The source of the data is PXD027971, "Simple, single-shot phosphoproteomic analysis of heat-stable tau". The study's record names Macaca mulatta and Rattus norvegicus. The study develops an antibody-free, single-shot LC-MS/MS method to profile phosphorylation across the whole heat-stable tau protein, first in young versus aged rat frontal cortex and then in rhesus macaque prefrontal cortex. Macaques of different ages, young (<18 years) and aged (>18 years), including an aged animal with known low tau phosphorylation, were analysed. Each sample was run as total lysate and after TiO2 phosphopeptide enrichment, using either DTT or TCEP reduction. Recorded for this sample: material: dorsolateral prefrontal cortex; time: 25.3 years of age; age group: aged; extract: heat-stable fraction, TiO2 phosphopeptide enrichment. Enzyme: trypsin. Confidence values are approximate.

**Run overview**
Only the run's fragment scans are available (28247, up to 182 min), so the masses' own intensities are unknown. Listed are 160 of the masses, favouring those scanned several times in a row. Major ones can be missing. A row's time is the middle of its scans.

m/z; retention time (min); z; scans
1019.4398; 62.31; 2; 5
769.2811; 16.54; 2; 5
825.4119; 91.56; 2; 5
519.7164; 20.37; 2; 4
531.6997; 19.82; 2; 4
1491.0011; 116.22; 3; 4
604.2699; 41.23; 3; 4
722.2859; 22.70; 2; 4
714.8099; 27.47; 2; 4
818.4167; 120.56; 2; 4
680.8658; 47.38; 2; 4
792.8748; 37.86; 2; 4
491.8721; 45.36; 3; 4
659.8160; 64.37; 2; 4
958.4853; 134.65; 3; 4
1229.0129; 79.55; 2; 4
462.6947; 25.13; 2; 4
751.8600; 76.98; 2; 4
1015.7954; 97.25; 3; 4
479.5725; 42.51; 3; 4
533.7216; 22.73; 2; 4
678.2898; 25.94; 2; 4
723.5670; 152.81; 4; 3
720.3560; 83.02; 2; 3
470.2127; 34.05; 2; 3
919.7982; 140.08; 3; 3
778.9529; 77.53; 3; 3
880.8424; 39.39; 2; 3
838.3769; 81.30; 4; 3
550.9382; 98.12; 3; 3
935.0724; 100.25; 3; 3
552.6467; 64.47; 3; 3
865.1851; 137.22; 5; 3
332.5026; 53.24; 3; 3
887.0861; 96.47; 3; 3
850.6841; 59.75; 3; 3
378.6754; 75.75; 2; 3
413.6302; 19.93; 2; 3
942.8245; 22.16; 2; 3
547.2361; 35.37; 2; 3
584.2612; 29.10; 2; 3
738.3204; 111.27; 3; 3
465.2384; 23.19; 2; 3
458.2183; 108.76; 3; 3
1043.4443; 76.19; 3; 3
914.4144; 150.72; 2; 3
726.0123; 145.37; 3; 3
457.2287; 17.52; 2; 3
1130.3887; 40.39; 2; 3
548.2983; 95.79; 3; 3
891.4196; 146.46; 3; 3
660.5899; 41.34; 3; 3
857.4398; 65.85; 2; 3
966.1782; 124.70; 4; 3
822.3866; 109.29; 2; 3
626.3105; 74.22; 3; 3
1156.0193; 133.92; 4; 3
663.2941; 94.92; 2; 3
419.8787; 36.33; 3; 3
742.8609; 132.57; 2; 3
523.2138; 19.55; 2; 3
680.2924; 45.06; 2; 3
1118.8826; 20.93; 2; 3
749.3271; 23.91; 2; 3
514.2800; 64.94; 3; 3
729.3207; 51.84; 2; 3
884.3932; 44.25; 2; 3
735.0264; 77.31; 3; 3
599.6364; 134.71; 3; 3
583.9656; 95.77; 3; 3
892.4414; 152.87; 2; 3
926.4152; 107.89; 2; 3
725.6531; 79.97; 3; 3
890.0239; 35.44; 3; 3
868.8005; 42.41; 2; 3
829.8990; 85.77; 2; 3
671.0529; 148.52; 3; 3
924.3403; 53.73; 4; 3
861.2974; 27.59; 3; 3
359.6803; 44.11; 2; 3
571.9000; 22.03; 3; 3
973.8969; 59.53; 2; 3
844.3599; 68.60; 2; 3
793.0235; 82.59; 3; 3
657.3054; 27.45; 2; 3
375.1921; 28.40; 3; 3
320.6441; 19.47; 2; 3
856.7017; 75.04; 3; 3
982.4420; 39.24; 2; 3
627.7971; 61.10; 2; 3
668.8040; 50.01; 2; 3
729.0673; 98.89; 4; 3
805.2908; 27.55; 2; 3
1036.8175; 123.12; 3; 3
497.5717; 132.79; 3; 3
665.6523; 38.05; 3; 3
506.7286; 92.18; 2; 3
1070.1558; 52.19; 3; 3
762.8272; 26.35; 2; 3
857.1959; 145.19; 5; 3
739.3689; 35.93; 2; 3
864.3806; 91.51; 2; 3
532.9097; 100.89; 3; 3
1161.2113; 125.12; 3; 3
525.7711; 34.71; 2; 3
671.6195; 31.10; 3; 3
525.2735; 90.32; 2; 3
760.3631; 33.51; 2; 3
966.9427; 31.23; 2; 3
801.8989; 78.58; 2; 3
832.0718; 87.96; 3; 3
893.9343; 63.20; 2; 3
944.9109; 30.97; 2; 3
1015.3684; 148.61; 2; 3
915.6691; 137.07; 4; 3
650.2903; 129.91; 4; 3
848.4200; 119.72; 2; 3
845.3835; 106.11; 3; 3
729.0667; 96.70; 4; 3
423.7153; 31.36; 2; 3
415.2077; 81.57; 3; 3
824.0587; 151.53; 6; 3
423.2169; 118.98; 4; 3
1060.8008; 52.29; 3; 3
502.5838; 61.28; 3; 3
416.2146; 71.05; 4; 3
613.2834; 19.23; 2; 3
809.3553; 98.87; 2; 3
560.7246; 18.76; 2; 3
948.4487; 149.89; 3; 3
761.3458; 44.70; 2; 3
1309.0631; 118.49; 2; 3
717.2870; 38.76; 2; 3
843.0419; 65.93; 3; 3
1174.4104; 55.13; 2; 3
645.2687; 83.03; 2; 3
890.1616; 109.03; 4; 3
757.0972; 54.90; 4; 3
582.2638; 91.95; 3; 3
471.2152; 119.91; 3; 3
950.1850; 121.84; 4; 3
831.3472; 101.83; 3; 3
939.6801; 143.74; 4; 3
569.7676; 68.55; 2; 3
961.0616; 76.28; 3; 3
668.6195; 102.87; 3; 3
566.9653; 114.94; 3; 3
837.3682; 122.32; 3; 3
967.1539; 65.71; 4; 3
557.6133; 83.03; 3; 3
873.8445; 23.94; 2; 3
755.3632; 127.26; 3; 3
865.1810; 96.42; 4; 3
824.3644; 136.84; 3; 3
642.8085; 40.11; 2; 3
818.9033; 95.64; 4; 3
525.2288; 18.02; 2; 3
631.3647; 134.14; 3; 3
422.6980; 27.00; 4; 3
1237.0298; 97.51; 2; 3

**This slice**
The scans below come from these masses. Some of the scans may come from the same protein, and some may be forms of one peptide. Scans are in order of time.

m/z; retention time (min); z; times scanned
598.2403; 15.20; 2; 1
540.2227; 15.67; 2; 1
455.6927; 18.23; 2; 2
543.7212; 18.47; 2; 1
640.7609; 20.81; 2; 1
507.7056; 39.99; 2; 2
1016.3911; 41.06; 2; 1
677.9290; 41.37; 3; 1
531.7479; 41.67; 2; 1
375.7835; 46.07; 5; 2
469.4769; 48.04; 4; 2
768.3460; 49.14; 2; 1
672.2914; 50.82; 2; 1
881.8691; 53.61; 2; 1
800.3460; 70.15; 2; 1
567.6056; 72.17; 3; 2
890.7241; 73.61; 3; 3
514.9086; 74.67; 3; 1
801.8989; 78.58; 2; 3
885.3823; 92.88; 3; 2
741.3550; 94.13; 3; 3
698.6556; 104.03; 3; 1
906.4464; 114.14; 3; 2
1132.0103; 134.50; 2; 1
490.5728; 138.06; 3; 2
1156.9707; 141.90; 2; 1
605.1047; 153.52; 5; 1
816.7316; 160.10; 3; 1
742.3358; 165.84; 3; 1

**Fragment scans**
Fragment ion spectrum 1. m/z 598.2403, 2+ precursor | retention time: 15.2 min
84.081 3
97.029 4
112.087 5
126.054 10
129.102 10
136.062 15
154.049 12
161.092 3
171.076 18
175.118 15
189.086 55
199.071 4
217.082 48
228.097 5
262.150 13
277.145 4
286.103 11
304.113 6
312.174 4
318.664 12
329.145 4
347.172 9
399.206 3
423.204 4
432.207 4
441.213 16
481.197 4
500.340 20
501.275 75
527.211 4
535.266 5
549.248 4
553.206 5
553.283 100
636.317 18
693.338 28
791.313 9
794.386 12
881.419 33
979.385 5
Fragment matches:
y1	175.118
y2	262.150
y3	399.206
y5	553.283
y5 2+	277.145
y7	791.313
b2	217.082
b3	304.113
y6-H3PO4	636.317
y6-H3PO4 2+	318.664
y7-H3PO4	693.338
y7-H3PO4 2+	347.172
y8-H3PO4	794.386
y9-H3PO4	881.419
y9-H3PO4 2+	441.213
y9-H2O 2+	481.197
b2-H2O	199.071
b3-H2O	286.103
a2	189.086
parent-H3PO4 2+	549.248
immonium R-NH3	112.087
Sequence: SESTGT[Phospho]PGHSR
Reliability: near certain, 99%
Other contenders: none
From: Oxidation resistance protein 1 (OXR1, A0A5F7ZXG1)

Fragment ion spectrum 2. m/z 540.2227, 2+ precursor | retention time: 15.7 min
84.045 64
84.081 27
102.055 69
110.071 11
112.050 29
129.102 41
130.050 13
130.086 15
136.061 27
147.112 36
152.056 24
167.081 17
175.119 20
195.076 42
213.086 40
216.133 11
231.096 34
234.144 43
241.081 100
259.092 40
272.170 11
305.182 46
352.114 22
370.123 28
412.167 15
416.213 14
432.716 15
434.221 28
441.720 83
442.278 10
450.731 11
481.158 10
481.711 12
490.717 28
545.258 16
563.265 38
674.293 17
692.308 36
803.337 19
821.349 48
Fragment matches:
y1	147.112
y2	234.144
y3	305.182
y4	434.221
y5	563.265
y6	692.308
y7	821.349
b2	259.092
y1-H2O	129.102
y1-NH3	130.086
y2-H2O	216.133
y4-H2O	416.213
y5-H2O	545.258
y6-H2O	674.293
y7-H2O	803.337
b2-H2O	241.081
b3-H2O	370.123
a1	102.055
a2	231.096
immonium E-H2O	84.045
immonium K-NH3	84.081
Sequence: EEEEEEASK
Reliability: near certain, 99%
Other contenders: none
From: Vimentin (INA, F7DY27)

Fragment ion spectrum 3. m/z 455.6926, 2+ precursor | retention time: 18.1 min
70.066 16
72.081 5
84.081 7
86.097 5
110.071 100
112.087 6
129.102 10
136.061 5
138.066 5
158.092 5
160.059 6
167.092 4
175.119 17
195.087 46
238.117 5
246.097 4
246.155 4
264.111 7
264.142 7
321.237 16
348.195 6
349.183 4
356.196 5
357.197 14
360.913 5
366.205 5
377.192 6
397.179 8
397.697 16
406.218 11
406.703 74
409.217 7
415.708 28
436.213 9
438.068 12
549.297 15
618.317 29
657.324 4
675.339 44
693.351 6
Fragment matches:
y1	175.119
y3	349.183
y4	436.213
y5	549.297
b2	195.087
y1-NH3	158.092
y6-H3PO4	618.317
y7-H3PO4	675.339
b3-H3PO4	264.111
b4-H3PO4	377.192
a2	167.092
parent-H3PO4 2+	406.703
immonium L/I	86.097
immonium H	110.071
immonium R-NH3	112.087
Sequence: HGS[Phospho]LSSSR
Reliability: near certain, 99%
Other contenders: none
From: Ras association (RalGDS/AF-6) and pleckstrin homology domains 1 (RAPH1, A0A1D5RG51)

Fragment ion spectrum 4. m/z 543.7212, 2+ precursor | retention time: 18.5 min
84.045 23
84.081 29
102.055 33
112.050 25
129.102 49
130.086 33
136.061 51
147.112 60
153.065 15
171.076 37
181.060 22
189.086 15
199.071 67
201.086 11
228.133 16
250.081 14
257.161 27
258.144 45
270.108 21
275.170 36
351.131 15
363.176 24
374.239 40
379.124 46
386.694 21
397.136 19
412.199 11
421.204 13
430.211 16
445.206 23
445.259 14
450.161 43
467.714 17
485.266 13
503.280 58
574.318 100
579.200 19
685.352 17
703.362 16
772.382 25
Fragment matches:
y1	147.112
y2	275.170
y3	374.239
y4	503.280
y5	574.318
y6	703.362
y1-H2O	129.102
y1-NH3	130.086
y2-H2O	257.161
y2-NH3	258.144
y4-H2O	485.266
y6-H2O	685.352
y7-H3PO4	772.382
y7-H3PO4 2+	386.694
y8-H3PO4 2+	430.211
b2-H2O	199.071
a1	102.055
a2	189.086
int(EA)	201.086
int(VQ)	228.133
immonium E-H2O	84.045
immonium K-NH3	84.081
Sequence: ESS[Phospho]EAEVQK
Reliability: very likely, 85%
Other contenders: ES[Phospho]SEAEVQK [long shot, 10%]
The doubt is over which residue is modified.
From: BAT2 N-terminal domain-containing protein (EGK_01965, G7MFB9)

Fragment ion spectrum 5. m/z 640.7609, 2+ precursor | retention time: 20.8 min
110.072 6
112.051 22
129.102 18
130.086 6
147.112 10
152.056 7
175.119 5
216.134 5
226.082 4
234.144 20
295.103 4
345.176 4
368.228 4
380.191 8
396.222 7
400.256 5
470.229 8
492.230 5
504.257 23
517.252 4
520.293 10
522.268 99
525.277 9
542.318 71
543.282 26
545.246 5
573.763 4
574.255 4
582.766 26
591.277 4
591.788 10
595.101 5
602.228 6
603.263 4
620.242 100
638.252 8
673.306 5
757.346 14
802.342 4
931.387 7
Fragment matches:
y1	147.112
y2	234.144
y4	492.230
y6	757.346
y1-H2O	129.102
y1-NH3	130.086
y2-H2O	216.134
y3-H2O	345.176
y5-NH3	603.263
y8-H3PO4 2+	470.229
b2-H2O	226.082
immonium H	110.072
Sequence: ENS[Phospho]LHQEESK
Reliability: very likely, 90%
Other contenders: none
From: Oxidation resistance protein 1 (OXR1, A0A5F7ZXG1)

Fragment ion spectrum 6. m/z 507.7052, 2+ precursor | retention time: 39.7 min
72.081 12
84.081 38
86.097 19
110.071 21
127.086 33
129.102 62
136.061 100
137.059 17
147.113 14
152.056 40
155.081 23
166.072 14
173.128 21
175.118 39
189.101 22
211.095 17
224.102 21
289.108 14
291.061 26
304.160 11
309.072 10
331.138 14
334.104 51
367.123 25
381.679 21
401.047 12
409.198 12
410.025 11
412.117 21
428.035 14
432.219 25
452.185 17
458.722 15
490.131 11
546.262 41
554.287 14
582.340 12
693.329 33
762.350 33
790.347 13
Fragment matches:
y1	175.118
y2	304.160
y3	432.219
y4	546.262
y5	693.329
b2	155.081
y6-H3PO4	762.350
y6-H3PO4 2+	381.679
b3-H3PO4	224.102
a2	127.086
Sequence: GPS[Phospho]FNQER
Reliability: near certain, 99%
Other contenders: none
From: BAT2 N-terminal domain-containing protein (EGK_01965, G7MFB9)

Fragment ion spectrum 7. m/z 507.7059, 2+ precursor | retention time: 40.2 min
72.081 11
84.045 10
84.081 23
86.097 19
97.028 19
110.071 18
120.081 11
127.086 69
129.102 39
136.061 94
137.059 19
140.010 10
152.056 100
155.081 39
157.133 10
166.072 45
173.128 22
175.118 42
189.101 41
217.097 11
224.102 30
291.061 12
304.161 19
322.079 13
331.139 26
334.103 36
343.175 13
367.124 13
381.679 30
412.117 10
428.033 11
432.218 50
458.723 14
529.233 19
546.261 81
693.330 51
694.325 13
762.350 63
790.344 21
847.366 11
Same precursor as scan 6. Recurring here: that scan's b2, y1, y2, y3, y4 and y5.
Fragment matches:
y1	175.118
y2	304.161
y3	432.218
y4	546.261
y5	693.330
b2	155.081
b3	322.079
y4-NH3	529.233
y6-H3PO4	762.350
y6-H3PO4 2+	381.679
b3-H3PO4	224.102
a2	127.086
immonium E-H2O	84.045
immonium F	120.081
Sequence: GPS[Phospho]FNQER
Reliability: near certain, 99%
Other contenders: none
From: BAT2 N-terminal domain-containing protein (EGK_01965, G7MFB9)

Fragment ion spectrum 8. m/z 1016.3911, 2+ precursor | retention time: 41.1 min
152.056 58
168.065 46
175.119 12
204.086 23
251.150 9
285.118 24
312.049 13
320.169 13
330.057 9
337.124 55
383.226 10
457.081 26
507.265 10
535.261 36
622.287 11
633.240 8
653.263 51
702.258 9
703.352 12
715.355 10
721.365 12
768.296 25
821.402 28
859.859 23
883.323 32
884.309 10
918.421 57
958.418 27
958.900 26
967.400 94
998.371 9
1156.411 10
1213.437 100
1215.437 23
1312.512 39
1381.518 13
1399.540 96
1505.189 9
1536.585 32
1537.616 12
Fragment matches:
y1	175.119
y6	653.263
y7	768.296
y8	883.323
y11	1156.411
y12	1213.437
y13	1312.512
y14	1399.540
y15	1536.585
b5	633.240
y14-H2O	1381.518
y17-H3PO4 2+	859.859
b3-H3PO4	285.118
b5-H3PO4	535.261
b6-H3PO4	622.287
b6-H2O	702.258
b7-H3PO4	721.365
parent-H3PO4 2+	967.400
int(LH)	251.150
Sequence: SQS[Phospho]LHSVGGTDDDSSC[Carbamidomethyl]GSR
Reliability: likely, 65%
Other contenders: S[Phospho]QSLHSVGGTDDDSSC[Carbamidomethyl]GSR [long shot, 30%]
The doubt is over which residue is modified.
From: Neuronal tyrosine-phosphorylated phosphoinositide-3-kinase adaptor 2 (NYAP2, A0A1D5QY88)

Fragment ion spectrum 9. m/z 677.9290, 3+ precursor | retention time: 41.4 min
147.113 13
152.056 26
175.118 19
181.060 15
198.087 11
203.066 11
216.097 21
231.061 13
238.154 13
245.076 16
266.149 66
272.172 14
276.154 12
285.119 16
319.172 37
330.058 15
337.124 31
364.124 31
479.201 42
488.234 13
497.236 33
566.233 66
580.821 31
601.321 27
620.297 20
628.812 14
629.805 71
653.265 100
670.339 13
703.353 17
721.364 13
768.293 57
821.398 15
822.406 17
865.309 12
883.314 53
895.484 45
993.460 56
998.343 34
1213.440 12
Fragment matches:
y1	175.118
y3	319.172
y4	479.201
y5	566.233
y6	653.265
y7	768.293
y8	883.314
y9	998.343
y12	1213.440
b2	216.097
y8-H2O	865.309
b2-H2O	198.087
b3-H3PO4	285.119
b7-H3PO4	721.364
int(DS)	203.066
int(DD)	231.061
Sequence: SQS[Phospho]LHSVGGTDDDSSC[Carbamidomethyl]GSR
Reliability: likely, 70%
Other contenders: S[Phospho]QSLHSVGGTDDDSSC[Carbamidomethyl]GSR [long shot, 15%]; SQSLHS[Phospho]VGGTDDDSSC[Carbamidomethyl]GSR [long shot, 10%]
The doubt is over which residue is modified.
From: Neuronal tyrosine-phosphorylated phosphoinositide-3-kinase adaptor 2 (NYAP2, A0A1D5QY88)

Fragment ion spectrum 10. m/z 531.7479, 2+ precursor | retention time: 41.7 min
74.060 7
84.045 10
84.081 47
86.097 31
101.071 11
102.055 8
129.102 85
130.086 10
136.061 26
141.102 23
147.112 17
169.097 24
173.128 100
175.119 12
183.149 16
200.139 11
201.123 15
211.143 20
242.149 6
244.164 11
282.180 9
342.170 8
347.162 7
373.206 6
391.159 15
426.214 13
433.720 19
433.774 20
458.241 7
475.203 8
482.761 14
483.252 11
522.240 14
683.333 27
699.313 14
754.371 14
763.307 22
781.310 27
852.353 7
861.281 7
Fragment matches:
y1	147.112
y2	244.164
y7	781.310
y7 2+	391.159
y8	852.353
y9 2+	475.203
b2	211.143
b3	282.180
y1-H2O	129.102
y1-NH3	130.086
y7-H3PO4	683.333
y7-H2O	763.307
y7-H3PO4 2+	342.170
y8-H3PO4	754.371
y9-H3PO4 2+	426.214
a2	183.149
parent-H3PO4 2+	482.761
immonium E-H2O	84.045
immonium K-NH3	84.081
immonium L/I	86.097
immonium E	102.055
Sequence: LPAPSEGS[Phospho]PK
Reliability: likely, 70%
Other contenders: LPAPS[Phospho]EGSPK [long shot, 25%]
The doubt is over which residue is modified.
From: Calmodulin regulated spectrin associated protein family member 3 (CAMSAP3, A0A5F8API7)

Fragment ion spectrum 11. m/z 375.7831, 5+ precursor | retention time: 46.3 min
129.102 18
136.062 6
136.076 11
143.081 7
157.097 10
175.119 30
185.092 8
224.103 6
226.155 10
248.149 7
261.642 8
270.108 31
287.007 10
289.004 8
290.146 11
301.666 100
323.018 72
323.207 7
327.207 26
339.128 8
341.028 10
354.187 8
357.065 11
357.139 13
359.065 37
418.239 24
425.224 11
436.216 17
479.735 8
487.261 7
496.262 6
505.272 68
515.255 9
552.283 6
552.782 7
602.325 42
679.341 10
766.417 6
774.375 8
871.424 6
Fragment matches: -
Sequence: unknown

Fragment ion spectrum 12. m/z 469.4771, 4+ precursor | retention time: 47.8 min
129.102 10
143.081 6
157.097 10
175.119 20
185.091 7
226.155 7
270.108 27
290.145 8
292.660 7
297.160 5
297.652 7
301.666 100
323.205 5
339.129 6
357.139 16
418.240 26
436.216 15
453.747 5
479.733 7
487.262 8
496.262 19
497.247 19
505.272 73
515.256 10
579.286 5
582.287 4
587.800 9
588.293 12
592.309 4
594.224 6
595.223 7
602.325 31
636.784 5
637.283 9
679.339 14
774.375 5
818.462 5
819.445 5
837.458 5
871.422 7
Fragment matches: -
Sequence: unassigned

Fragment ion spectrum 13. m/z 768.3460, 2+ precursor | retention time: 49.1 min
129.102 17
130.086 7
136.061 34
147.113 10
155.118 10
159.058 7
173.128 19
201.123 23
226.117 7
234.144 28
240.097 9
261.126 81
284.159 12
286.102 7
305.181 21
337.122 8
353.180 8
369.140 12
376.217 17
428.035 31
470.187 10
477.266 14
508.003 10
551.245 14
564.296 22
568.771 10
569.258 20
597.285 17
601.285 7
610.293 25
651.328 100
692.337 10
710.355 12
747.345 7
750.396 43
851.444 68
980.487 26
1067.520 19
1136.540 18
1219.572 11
Fragment matches:
y1	147.113
y2	234.144
y3	305.181
y4	376.217
y5	477.266
y6	564.296
y7	651.328
y8	750.396
y9	851.444
y10	980.487
y11	1067.520
b2	201.123
y1-H2O	129.102
y1-NH3	130.086
y12-H3PO4	1136.540
y12-H3PO4 2+	568.771
b3-H2O	284.159
a2	173.128
Sequence: LSTS[Phospho]SETVSSTAASK
Reliability: very likely, 90%
Other contenders: none
From: Neuronal tyrosine-phosphorylated phosphoinositide-3-kinase adaptor 2 (NYAP2, A0A1D5QY88)

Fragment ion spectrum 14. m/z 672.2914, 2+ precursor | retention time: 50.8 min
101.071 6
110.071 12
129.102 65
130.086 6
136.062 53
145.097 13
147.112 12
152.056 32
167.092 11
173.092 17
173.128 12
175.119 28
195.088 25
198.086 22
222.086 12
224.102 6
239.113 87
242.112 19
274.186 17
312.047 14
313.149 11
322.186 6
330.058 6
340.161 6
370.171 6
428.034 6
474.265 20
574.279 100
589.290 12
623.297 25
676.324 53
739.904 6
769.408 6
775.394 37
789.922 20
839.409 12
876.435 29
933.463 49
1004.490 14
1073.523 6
Fragment matches:
y1	175.119
y2	274.186
y4	474.265
y5	589.290
y6	676.324
y7	775.394
y8	876.435
y9	933.463
y10	1004.490
b2	173.092
y11-H3PO4	1073.523
b3-H3PO4	242.112
b4-H3PO4	313.149
b5-H3PO4	370.171
a2	145.097
parent-H3PO4 2+	623.297
Sequence: TAS[Phospho]AGTVSDAEVR
Reliability: very likely, 90%
Other contenders: none
From: Ras association (RalGDS/AF-6) and pleckstrin homology domains 1 (RAPH1, A0A1D5RG51)

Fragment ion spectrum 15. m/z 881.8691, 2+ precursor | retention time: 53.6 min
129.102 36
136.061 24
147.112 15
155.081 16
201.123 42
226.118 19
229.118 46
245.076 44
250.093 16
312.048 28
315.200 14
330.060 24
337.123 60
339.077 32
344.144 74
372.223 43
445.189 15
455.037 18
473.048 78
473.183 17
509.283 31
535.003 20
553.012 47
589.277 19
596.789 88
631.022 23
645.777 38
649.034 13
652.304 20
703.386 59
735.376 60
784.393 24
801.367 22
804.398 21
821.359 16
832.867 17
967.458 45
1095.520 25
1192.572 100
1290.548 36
Fragment matches:
y1	147.112
y3	315.200
y4	372.223
y5	509.283
y7	735.376
y12	1290.548
y12 2+	645.777
b2	229.118
b3	344.144
b4	473.183
y1-H2O	129.102
y8-H3PO4	804.398
y9-H3PO4	967.458
y11-H3PO4	1095.520
y12-H3PO4	1192.572
y12-H3PO4 2+	596.789
a2	201.123
a4	445.189
int(PG)	155.081
int(PGA)	226.118
int(ED)	245.076
Sequence: VEDEPGAYS[Phospho]PEHGPAK
Reliability: near certain, 99%
Other contenders: none
From: Shisa family member 9 (SHISA9, F6SYT7)

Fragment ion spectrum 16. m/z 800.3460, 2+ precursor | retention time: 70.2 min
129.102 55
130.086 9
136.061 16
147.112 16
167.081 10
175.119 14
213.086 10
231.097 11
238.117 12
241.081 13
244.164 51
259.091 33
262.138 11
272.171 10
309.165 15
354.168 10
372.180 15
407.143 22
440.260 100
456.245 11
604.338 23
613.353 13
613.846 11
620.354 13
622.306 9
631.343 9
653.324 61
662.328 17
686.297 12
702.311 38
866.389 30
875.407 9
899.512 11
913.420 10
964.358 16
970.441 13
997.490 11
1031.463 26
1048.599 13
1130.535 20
Fragment matches:
y1	147.112
y2	262.138
y5	631.343
y7	875.407
b2	259.091
b3	372.180
y1-H2O	129.102
y1-NH3	130.086
y9-H3PO4	1031.463
y10-H3PO4	1130.535
y11-H3PO4 2+	622.306
b2-H2O	241.081
b3-H2O	354.168
a2	231.097
Sequence: EELVS[Phospho]SDELQQDK
Reliability: likely, 80%
Other contenders: EELVSS[Phospho]DELQQDK [long shot, 20%]
The doubt is over which residue is modified.
From: Oxidation resistance protein 1 (OXR1, A0A5F7ZXG1)

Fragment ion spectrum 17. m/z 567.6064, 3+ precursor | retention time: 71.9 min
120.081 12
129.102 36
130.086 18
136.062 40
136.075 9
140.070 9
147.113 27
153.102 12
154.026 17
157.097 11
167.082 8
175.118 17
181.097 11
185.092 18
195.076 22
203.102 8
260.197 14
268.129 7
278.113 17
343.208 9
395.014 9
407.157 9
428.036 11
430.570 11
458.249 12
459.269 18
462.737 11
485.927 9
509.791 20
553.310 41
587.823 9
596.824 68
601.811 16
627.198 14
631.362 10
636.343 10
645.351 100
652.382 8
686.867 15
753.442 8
Fragment matches:
y1	175.118
y3	343.208
y8 2+	459.269
y9 2+	509.791
y10 2+	553.310
y11 2+	596.824
y12 2+	645.351
y12 3+	430.570
y6-NH3	652.382
y7-NH3	753.442
y11-H2O 2+	587.823
y12-H2O 2+	636.343
y13-H3PO4 2+	686.867
a2	203.102
int(PS-CO)	157.097
int(PS-H2O)	167.082
int(PS)	185.092
immonium F	120.081
Sequence: ETT[Phospho]PSSTFTGIRPAR
Reliability: very likely, 95%
Other contenders: none
From: Oxidation resistance protein 1 (OXR1, A0A5F7ZXG1)

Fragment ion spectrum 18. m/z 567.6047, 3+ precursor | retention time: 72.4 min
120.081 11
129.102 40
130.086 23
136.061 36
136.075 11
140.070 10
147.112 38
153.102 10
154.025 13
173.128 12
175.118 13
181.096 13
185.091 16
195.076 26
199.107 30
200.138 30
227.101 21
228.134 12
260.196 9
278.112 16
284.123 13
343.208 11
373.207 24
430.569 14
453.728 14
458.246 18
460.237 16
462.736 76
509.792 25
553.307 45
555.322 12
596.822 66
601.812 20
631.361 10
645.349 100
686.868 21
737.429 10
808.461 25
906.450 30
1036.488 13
Same precursor as scan 17. Recurring here: that scan's y1, y3, y9 2+, y10 2+, y11 2+, y12 2+ and y12 3+.
Fragment matches:
y1	175.118
y3	343.208
y9 2+	509.792
y10 2+	553.307
y11 2+	596.822
y12 2+	645.349
y12 3+	430.569
y13-H3PO4 2+	686.868
immonium F	120.081
Sequence: ETT[Phospho]PSSTFTGIRPAR
Reliability: very likely, 95%
Other contenders: none
From: Oxidation resistance protein 1 (OXR1, A0A5F7ZXG1)

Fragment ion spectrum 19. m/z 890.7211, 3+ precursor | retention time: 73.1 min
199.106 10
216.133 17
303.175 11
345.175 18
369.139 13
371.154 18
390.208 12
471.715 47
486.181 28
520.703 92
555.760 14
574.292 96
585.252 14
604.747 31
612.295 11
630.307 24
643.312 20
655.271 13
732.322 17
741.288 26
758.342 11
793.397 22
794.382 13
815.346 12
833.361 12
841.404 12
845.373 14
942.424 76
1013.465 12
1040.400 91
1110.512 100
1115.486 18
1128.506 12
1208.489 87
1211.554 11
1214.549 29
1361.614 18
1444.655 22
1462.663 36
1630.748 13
Fragment matches:
y2	303.175
y3	390.208
y5	574.292
y6	741.288
y9	1040.400
y9 2+	520.703
y11	1208.489
y11 2+	604.747
y12 2+	655.271
b2	216.133
b3	345.175
b6	630.307
b11	1115.486
b12	1214.549
b13	1361.614
b14	1462.663
b16	1630.748
y6-H3PO4	643.312
y7-H3PO4	758.342
y8-H3PO4	845.373
y9-H3PO4	942.424
y9-H3PO4 2+	471.715
y10-H3PO4	1013.465
y11-H3PO4	1110.512
y11-H3PO4 2+	555.760
y12-H3PO4	1211.554
b2-NH3	199.106
b6-H2O	612.295
b14-H2O	1444.655
int(PGTD)	371.154
int(PGTDD)	486.181
int(PGTDDV)	585.252
Sequence: SKEPSTPGTDDVFTPAPSDS[Phospho]PSSQR
Reliability: near certain, 99%
Other contenders: none
From: Sodium/hydrogen exchanger (SLC9A1, H9FYP5)

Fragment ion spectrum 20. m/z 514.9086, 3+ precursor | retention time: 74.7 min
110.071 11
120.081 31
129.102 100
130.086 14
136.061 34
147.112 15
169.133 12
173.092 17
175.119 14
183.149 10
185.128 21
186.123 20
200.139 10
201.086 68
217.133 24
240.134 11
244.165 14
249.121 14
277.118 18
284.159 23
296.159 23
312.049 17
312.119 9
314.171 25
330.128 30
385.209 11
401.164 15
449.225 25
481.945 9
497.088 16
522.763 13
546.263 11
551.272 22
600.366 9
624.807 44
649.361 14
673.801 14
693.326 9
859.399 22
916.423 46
Compared with scan 7, the neutral mass is about 528.31 Da heavier. Recurring here: scan 7's y1, y4 and y5.
Fragment matches:
y1	175.119
y4	546.263
y5	693.326
y11 2+	673.801
y7-H3PO4	859.399
y8-H3PO4	916.423
y9-H3PO4 2+	522.763
y10-H3PO4 2+	551.272
y11-H3PO4 2+	624.807
a2	169.133
immonium F	120.081
Sequence: VPFGKGPS[Phospho]FNQER
Reliability: near certain, 99%
Other contenders: none
From: BAT2 N-terminal domain-containing protein (EGK_01965, G7MFB9)

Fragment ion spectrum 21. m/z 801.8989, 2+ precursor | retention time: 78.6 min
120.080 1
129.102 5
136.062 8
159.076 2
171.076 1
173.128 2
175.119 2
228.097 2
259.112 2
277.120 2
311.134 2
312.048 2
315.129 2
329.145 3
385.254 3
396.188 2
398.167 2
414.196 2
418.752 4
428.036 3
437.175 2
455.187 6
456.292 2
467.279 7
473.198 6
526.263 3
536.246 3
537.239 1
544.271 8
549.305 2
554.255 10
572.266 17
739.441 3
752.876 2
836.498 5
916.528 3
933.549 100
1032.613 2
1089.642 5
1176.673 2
Fragment matches:
y1	175.119
y3	385.254
y4	456.292
y7	739.441
y8	836.498
y8 2+	418.752
y9	933.549
y9 2+	467.279
y10	1032.613
y11	1089.642
y12	1176.673
b2	159.076
y9-NH3	916.528
b3-H3PO4	228.097
b4-H3PO4	329.145
b6-H3PO4	473.198
b7-H3PO4	572.266
int(PPPSVA)	549.305
Sequence: SAS[Phospho]TSGVPPPSVAPLR
Reliability: likely, 70%
Other contenders: SAST[Phospho]SGVPPPSVAPLR [long shot, 20%]; S[Phospho]ASTSGVPPPSVAPLR [long shot, 10%]
The doubt is over which residue is modified.
From: Neuronal tyrosine-phosphorylated phosphoinositide-3-kinase adaptor 2 (NYAP2, A0A1D5QY88)

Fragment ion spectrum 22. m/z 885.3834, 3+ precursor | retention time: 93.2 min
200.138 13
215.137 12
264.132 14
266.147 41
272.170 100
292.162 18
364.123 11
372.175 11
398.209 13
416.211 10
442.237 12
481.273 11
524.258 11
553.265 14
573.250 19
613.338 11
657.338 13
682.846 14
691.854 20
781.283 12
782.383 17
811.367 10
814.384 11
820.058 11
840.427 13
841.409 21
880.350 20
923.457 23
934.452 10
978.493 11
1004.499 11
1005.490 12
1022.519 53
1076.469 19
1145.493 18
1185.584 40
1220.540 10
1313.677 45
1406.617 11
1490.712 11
Fragment matches:
y4	573.250
b7	841.409
b8	978.493
b9	1145.493
b9-H3PO4 2+	524.258
Sequence: LMRHMATHS[Phospho]PQKSHQC[Carbamidomethyl]AHC[Carbamidomethyl]EK
Reliability: toss-up, 55%
Other contenders: none
From: Zinc finger protein PLAGL1 (PLAGL1, I2CX74), if the peptide is right

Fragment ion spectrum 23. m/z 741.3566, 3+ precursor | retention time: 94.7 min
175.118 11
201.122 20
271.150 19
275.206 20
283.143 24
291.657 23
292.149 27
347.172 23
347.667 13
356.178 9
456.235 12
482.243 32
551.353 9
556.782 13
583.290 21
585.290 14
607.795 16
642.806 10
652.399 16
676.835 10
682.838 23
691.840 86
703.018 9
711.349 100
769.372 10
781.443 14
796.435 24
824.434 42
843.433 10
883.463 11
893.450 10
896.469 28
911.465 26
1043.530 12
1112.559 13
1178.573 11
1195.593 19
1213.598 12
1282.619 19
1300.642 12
Fragment matches:
y2	275.206
y4	551.353
y5	652.399
y6	781.443
y7	896.469
y8	1043.530
b2	271.150
b4	482.243
b5	583.290
b5 2+	292.149
b6	711.349
b6 2+	356.178
b7	824.434
b8	911.465
b8 2+	456.235
y9-H3PO4	1112.559
y9-H3PO4 2+	556.782
y10-H3PO4	1213.598
y11-H3PO4	1300.642
b5-H2O 2+	283.143
b6-H2O 2+	347.172
b6-NH3 2+	347.667
b8-H2O	893.450
a7	796.435
a8	883.463
int(LS)	201.122
Sequence: RNPNTQLSTS[Phospho]FDETYIKK
Reliability: very likely, 95%
Other contenders: none
From: Neuronal tyrosine-phosphorylated phosphoinositide-3-kinase adaptor 2 (NYAP2, A0A1D5QY88)

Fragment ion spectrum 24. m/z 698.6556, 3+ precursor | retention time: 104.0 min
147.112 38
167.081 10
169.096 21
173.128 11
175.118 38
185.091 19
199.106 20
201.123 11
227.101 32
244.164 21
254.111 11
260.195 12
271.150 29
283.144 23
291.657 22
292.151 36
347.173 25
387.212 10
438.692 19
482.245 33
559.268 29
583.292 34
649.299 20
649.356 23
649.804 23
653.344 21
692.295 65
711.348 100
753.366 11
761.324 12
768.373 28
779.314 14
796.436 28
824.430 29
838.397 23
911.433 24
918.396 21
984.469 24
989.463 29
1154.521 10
Against scan 23, this peptide measures about 128.10 Da lighter. Shared peaks include scan 23's b2, b4, b5, b5 2+, b6 and b7. Moved by the same mass: scan 23's y6 to 653.344 (y5 here), y7 to 768.373 (y6 here).
Fragment matches:
y1	147.112
y2	260.195
y5	653.344
y6	768.373
b2	271.150
b4	482.245
b5	583.292
b5 2+	292.151
b6	711.348
b7	824.430
y8-H3PO4	984.469
b5-H2O 2+	283.144
b6-H2O 2+	347.173
a7	796.436
int(LS-CO)	173.128
int(LS)	201.123
Sequence: RNPNTQLSTS[Phospho]FDETYIK
Reliability: toss-up, 50%
Other contenders: RNPNTQLS[Phospho]TSFDETYIK [long shot, 35%]; RNPNTQLST[Phospho]SFDETYIK [long shot, 15%]
The doubt is over which residue is modified.
From: Neuronal tyrosine-phosphorylated phosphoinositide-3-kinase adaptor 2 (NYAP2, A0A1D5QY88)

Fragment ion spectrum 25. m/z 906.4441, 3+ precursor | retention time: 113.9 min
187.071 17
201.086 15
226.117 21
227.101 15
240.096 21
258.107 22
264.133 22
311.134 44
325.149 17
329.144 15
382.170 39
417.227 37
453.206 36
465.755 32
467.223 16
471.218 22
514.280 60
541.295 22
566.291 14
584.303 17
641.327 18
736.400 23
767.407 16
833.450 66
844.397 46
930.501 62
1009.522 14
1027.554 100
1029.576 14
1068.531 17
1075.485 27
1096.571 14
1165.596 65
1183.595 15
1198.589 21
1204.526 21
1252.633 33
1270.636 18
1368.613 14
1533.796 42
Fragment matches:
y6	736.400
y7	833.450
y7 2+	417.227
y8	930.501
y8 2+	465.755
y9	1027.554
y9 2+	514.280
y12	1368.613
b2	258.107
b3	329.144
b5	471.218
b6	584.303
b7	641.327
b12	1068.531
y10-H3PO4	1096.571
y11-H3PO4	1183.595
y12-H3PO4	1270.636
b2-H2O	240.096
b3-H2O	311.134
b4-H2O	382.170
b5-H2O	453.206
b6-H2O	566.291
int(GPA)	226.117
Sequence: EQAAALGPASATPALSSS[Phospho]PPPPSTLYR
Reliability: very likely, 90%
Other contenders: none
From: Neuronal tyrosine-phosphorylated phosphoinositide-3-kinase adaptor 2 (NYAP2, A0A1D5QY88)

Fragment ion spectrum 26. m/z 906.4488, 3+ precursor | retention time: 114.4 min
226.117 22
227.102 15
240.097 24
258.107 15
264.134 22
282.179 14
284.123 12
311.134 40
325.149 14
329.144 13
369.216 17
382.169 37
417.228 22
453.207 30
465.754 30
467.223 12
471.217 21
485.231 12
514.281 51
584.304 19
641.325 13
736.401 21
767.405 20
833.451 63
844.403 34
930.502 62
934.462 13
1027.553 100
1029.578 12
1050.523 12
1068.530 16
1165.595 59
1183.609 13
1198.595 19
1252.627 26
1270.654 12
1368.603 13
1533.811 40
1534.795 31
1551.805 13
Same precursor as scan 25. The peaks in common include scan 25's y6, y7, y7 2+, y8, y8 2+, y9, y9 2+ and y12.
Fragment matches:
y6	736.401
y7	833.451
y7 2+	417.228
y8	930.502
y8 2+	465.754
y9	1027.553
y9 2+	514.281
y12	1368.603
b2	258.107
b3	329.144
b5	471.217
b6	584.304
b7	641.325
b12	1068.530
y11-H3PO4	1183.609
y15-H3PO4	1551.805
b2-H2O	240.097
b3-H2O	311.134
b4-H2O	382.169
b5-H2O	453.207
b12-H2O	1050.523
int(GPA)	226.117
int(PAL)	282.179
Sequence: EQAAALGPASATPALSSS[Phospho]PPPPSTLYR
Reliability: likely, 75%
Other contenders: EQAAALGPASATPALSS[Phospho]SPPPPSTLYR [long shot, 20%]
The doubt is over which residue is modified.
From: Neuronal tyrosine-phosphorylated phosphoinositide-3-kinase adaptor 2 (NYAP2, A0A1D5QY88)

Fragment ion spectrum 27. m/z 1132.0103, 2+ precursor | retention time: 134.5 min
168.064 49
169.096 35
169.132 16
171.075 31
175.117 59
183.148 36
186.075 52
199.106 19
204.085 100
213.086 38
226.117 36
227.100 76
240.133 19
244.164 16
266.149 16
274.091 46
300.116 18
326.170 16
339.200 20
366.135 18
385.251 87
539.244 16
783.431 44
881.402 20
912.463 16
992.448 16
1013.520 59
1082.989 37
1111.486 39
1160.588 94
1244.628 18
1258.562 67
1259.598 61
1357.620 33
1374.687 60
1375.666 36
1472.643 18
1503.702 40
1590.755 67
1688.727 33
Fragment matches:
y1	175.117
y3	385.251
y7	881.402
y9	1111.486
y10	1258.562
y11	1357.620
y12	1472.643
y14	1688.727
y7-H3PO4	783.431
y8-H3PO4	912.463
y8-H2O	992.448
y9-H3PO4	1013.520
y10-H3PO4	1160.588
y12-H3PO4	1374.687
y13-H3PO4	1503.702
y14-H3PO4	1590.755
b2-H2O	171.075
b3-H2O	300.116
parent-H3PO4 2+	1082.989
Sequence: STEGSLSEDVFTESELS[Phospho]PIR
Reliability: very likely, 90%
Other contenders: none
From: Oxidation resistance protein 1 (OXR1, A0A5F7ZXG1)

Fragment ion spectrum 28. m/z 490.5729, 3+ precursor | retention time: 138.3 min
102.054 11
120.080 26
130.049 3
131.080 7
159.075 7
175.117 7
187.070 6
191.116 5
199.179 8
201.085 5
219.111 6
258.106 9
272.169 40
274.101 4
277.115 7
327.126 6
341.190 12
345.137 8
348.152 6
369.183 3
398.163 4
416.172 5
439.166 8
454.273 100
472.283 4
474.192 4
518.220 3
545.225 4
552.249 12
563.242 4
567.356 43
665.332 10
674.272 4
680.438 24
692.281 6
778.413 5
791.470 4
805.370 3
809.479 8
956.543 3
Fragment matches: -
Sequence: no reliable match

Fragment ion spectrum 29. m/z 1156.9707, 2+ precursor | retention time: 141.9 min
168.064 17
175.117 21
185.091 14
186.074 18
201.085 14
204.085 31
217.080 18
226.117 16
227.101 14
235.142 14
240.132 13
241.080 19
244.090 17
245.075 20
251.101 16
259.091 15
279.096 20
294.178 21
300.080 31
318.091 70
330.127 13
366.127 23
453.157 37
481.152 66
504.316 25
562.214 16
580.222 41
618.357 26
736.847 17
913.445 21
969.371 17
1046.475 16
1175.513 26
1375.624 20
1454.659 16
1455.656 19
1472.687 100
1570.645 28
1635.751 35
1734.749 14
Fragment matches:
y2	294.178
y4	504.316
y5	618.357
y13	1570.645
b3	318.091
b4	481.152
b5	580.222
y9-H3PO4	1046.475
y10-H3PO4	1175.513
y12-H3PO4	1375.624
y13-H3PO4	1472.687
y13-H3PO4 2+	736.847
y14-H3PO4	1635.751
b3-H2O	300.080
b5-H2O	562.214
a4	453.157
int(PS)	185.091
int(DE-CO)	217.080
int(DE)	245.075
int(DY-CO)	251.101
int(DY)	279.096
int(SDY)	366.127
Sequence: DSDYVYPSLES[Phospho]DEDNPIFK
Reliability: very likely, 90%
Other contenders: none
From: Lysine-specific demethylase PHF2 (PHF2, F7HBF2)

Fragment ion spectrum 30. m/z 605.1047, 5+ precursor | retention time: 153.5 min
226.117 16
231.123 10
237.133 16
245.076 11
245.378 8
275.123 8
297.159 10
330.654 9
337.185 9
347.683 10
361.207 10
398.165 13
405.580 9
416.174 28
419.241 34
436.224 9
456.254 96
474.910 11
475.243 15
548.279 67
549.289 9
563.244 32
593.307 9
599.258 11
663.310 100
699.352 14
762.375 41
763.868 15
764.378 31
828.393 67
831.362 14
Fragment matches: -
Sequence: no peptide assigned

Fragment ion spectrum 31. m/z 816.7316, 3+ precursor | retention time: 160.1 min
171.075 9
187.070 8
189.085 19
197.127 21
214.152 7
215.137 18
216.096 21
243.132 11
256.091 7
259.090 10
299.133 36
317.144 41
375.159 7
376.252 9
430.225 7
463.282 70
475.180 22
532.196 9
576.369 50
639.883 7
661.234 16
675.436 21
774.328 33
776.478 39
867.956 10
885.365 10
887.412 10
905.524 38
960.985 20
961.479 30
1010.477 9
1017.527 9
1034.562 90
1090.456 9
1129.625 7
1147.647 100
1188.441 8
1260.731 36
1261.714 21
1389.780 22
Fragment matches:
y3	376.252
y4	463.282
y5	576.369
y6	675.436
y7	776.478
y8	905.524
y9	1034.562
y10	1147.647
y11	1260.731
y12	1389.780
b2	189.085
b3	317.144
b4	430.225
b10	1188.441
y9-NH3	1017.527
y10-H2O	1129.625
y15-H3PO4 2+	867.956
y17-H3PO4 2+	960.985
b2-H2O	171.075
b3-H2O	299.133
b10-H3PO4	1090.456
int(GE)	187.070
int(EI-CO)	215.137
int(SQ)	216.096
int(EI)	243.132
int(EE)	259.090
y17-H3PO4 2+ M+1	961.479
Sequence: TSQIGES[Phospho]FEEILEETVISTKK
Reliability: near certain, 99%
Other contenders: none
From: Vimentin (INA, F7DY27)

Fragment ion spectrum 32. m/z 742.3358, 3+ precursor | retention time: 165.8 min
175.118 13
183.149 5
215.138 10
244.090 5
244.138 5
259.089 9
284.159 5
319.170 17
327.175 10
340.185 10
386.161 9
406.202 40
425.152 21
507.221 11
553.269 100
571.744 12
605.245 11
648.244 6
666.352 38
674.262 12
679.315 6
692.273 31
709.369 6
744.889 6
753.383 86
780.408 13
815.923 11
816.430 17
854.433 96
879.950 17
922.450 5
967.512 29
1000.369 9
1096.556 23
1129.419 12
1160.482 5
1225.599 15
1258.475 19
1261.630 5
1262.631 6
Fragment matches:
y1	175.118
y3	319.170
y4	406.202
y5	553.269
y6	666.352
y7	753.383
y8	854.433
y9	967.512
y10	1096.556
y11	1225.599
b2	244.138
b3	425.152
b9	1129.419
b10	1258.475
y13-H2O 2+	709.369
b3-H3PO4	327.175
b5-H2O	605.245
b6-H3PO4	692.273
b10-H3PO4	1160.482
int(LT)	215.138
int(EE)	259.089
int(PLE)	340.185
Sequence: SRT[Phospho]PTS[Phospho]PLEELTSLFSSGR
Reliability: likely, 65%
Other contenders: SRT[Phospho]PT[Phospho]SPLEELTSLFSSGR [long shot, 25%]; S[Phospho]RTPTS[Phospho]PLEELTSLFSSGR [long shot, 5%]
The doubt is over which residue is modified.
From: Neuronal tyrosine-phosphorylated phosphoinositide-3-kinase adaptor 2 (NYAP2, A0A1D5QY88)

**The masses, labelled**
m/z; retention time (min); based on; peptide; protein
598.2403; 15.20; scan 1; SESTGT[Phospho]PGHSR; OXR1
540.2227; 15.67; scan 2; EEEEEEASK; INA
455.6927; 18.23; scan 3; HGS[Phospho]LSSSR; RAPH1
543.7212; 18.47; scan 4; ESS[Phospho]EAEVQK (site uncertain); BAT2 N-terminal domain-containing protein (G7MFB9)
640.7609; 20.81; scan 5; ENS[Phospho]LHQEESK; OXR1
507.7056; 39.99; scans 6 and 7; GPS[Phospho]FNQER; BAT2 N-terminal domain-containing protein (G7MFB9)
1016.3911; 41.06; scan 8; SQS[Phospho]LHSVGGTDDDSSC[Carbamidomethyl]GSR (site uncertain); NYAP2
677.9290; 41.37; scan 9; SQS[Phospho]LHSVGGTDDDSSC[Carbamidomethyl]GSR (site uncertain); NYAP2
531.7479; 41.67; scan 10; LPAPSEGS[Phospho]PK (site uncertain); CAMSAP3
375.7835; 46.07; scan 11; not assigned; -
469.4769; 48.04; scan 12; not assigned; -
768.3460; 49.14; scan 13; LSTS[Phospho]SETVSSTAASK; NYAP2
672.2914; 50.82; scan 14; TAS[Phospho]AGTVSDAEVR; RAPH1
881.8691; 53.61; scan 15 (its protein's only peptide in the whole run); VEDEPGAYS[Phospho]PEHGPAK; SHISA9 (rests on one peptide)
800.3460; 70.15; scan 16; EELVS[Phospho]SDELQQDK (site uncertain); OXR1
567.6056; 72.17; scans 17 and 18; ETT[Phospho]PSSTFTGIRPAR; OXR1
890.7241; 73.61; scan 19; SKEPSTPGTDDVFTPAPSDS[Phospho]PSSQR; SLC9A1
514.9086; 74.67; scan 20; VPFGKGPS[Phospho]FNQER; BAT2 N-terminal domain-containing protein (G7MFB9)
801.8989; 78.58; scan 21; SAS[Phospho]TSGVPPPSVAPLR (site uncertain); NYAP2
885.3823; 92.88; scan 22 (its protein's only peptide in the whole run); LMRHMATHS[Phospho]PQKSHQC[Carbamidomethyl]AHC[Carbamidomethyl]EK (uncertain); PLAGL1, if the peptide is right (rests on one peptide)
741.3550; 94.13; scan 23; RNPNTQLSTS[Phospho]FDETYIKK; NYAP2
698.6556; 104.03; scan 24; RNPNTQLSTS[Phospho]FDETYIK (site uncertain); NYAP2
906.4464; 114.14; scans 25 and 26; EQAAALGPASATPALSSS[Phospho]PPPPSTLYR; NYAP2
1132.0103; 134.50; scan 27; STEGSLSEDVFTESELS[Phospho]PIR; OXR1
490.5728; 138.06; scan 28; not assigned; -
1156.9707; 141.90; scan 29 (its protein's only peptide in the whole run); DSDYVYPSLES[Phospho]DEDNPIFK; PHF2 (rests on one peptide)
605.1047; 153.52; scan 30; not assigned; -
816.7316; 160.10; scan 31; TSQIGES[Phospho]FEEILEETVISTKK; INA
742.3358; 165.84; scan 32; SRT[Phospho]PTS[Phospho]PLEELTSLFSSGR (site uncertain); NYAP2

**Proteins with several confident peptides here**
- Scans 1, 5, 16, 17, 18 and 27: 5 peptides of Oxidation resistance protein 1 (OXR1, A0A5F7ZXG1). These scans cover residues 184-198, 330-362, 386-396 and 457-466 of its 874 residues.
- Scans 2 and 31: 2 peptides of Vimentin (INA, F7DY27). These scans cover residues 449-457 and 463-483 of its 499 residues.
- Scans 3 and 14: 2 peptides of Ras association (RalGDS/AF-6) and pleckstrin homology domains 1 (RAPH1, A0A1D5RG51). These scans cover residues 195-207 and 1239-1246 of its 1309 residues.
- Scans 4, 6, 7 and 20: 3 peptides of BAT2 N-terminal domain-containing protein (EGK_01965, G7MFB9). These scans cover residues 390-402 and 865-873 of its 2895 residues.
- Scans 8, 9, 13, 21, 23, 24, 25, 26 and 32: 7 peptides of Neuronal tyrosine-phosphorylated phosphoinositide-3-kinase adaptor 2 (NYAP2, A0A1D5QY88). These scans cover residues 118-136, 151-165, 197-214, 396-422, 504-522 and 620-635 of its 719 residues.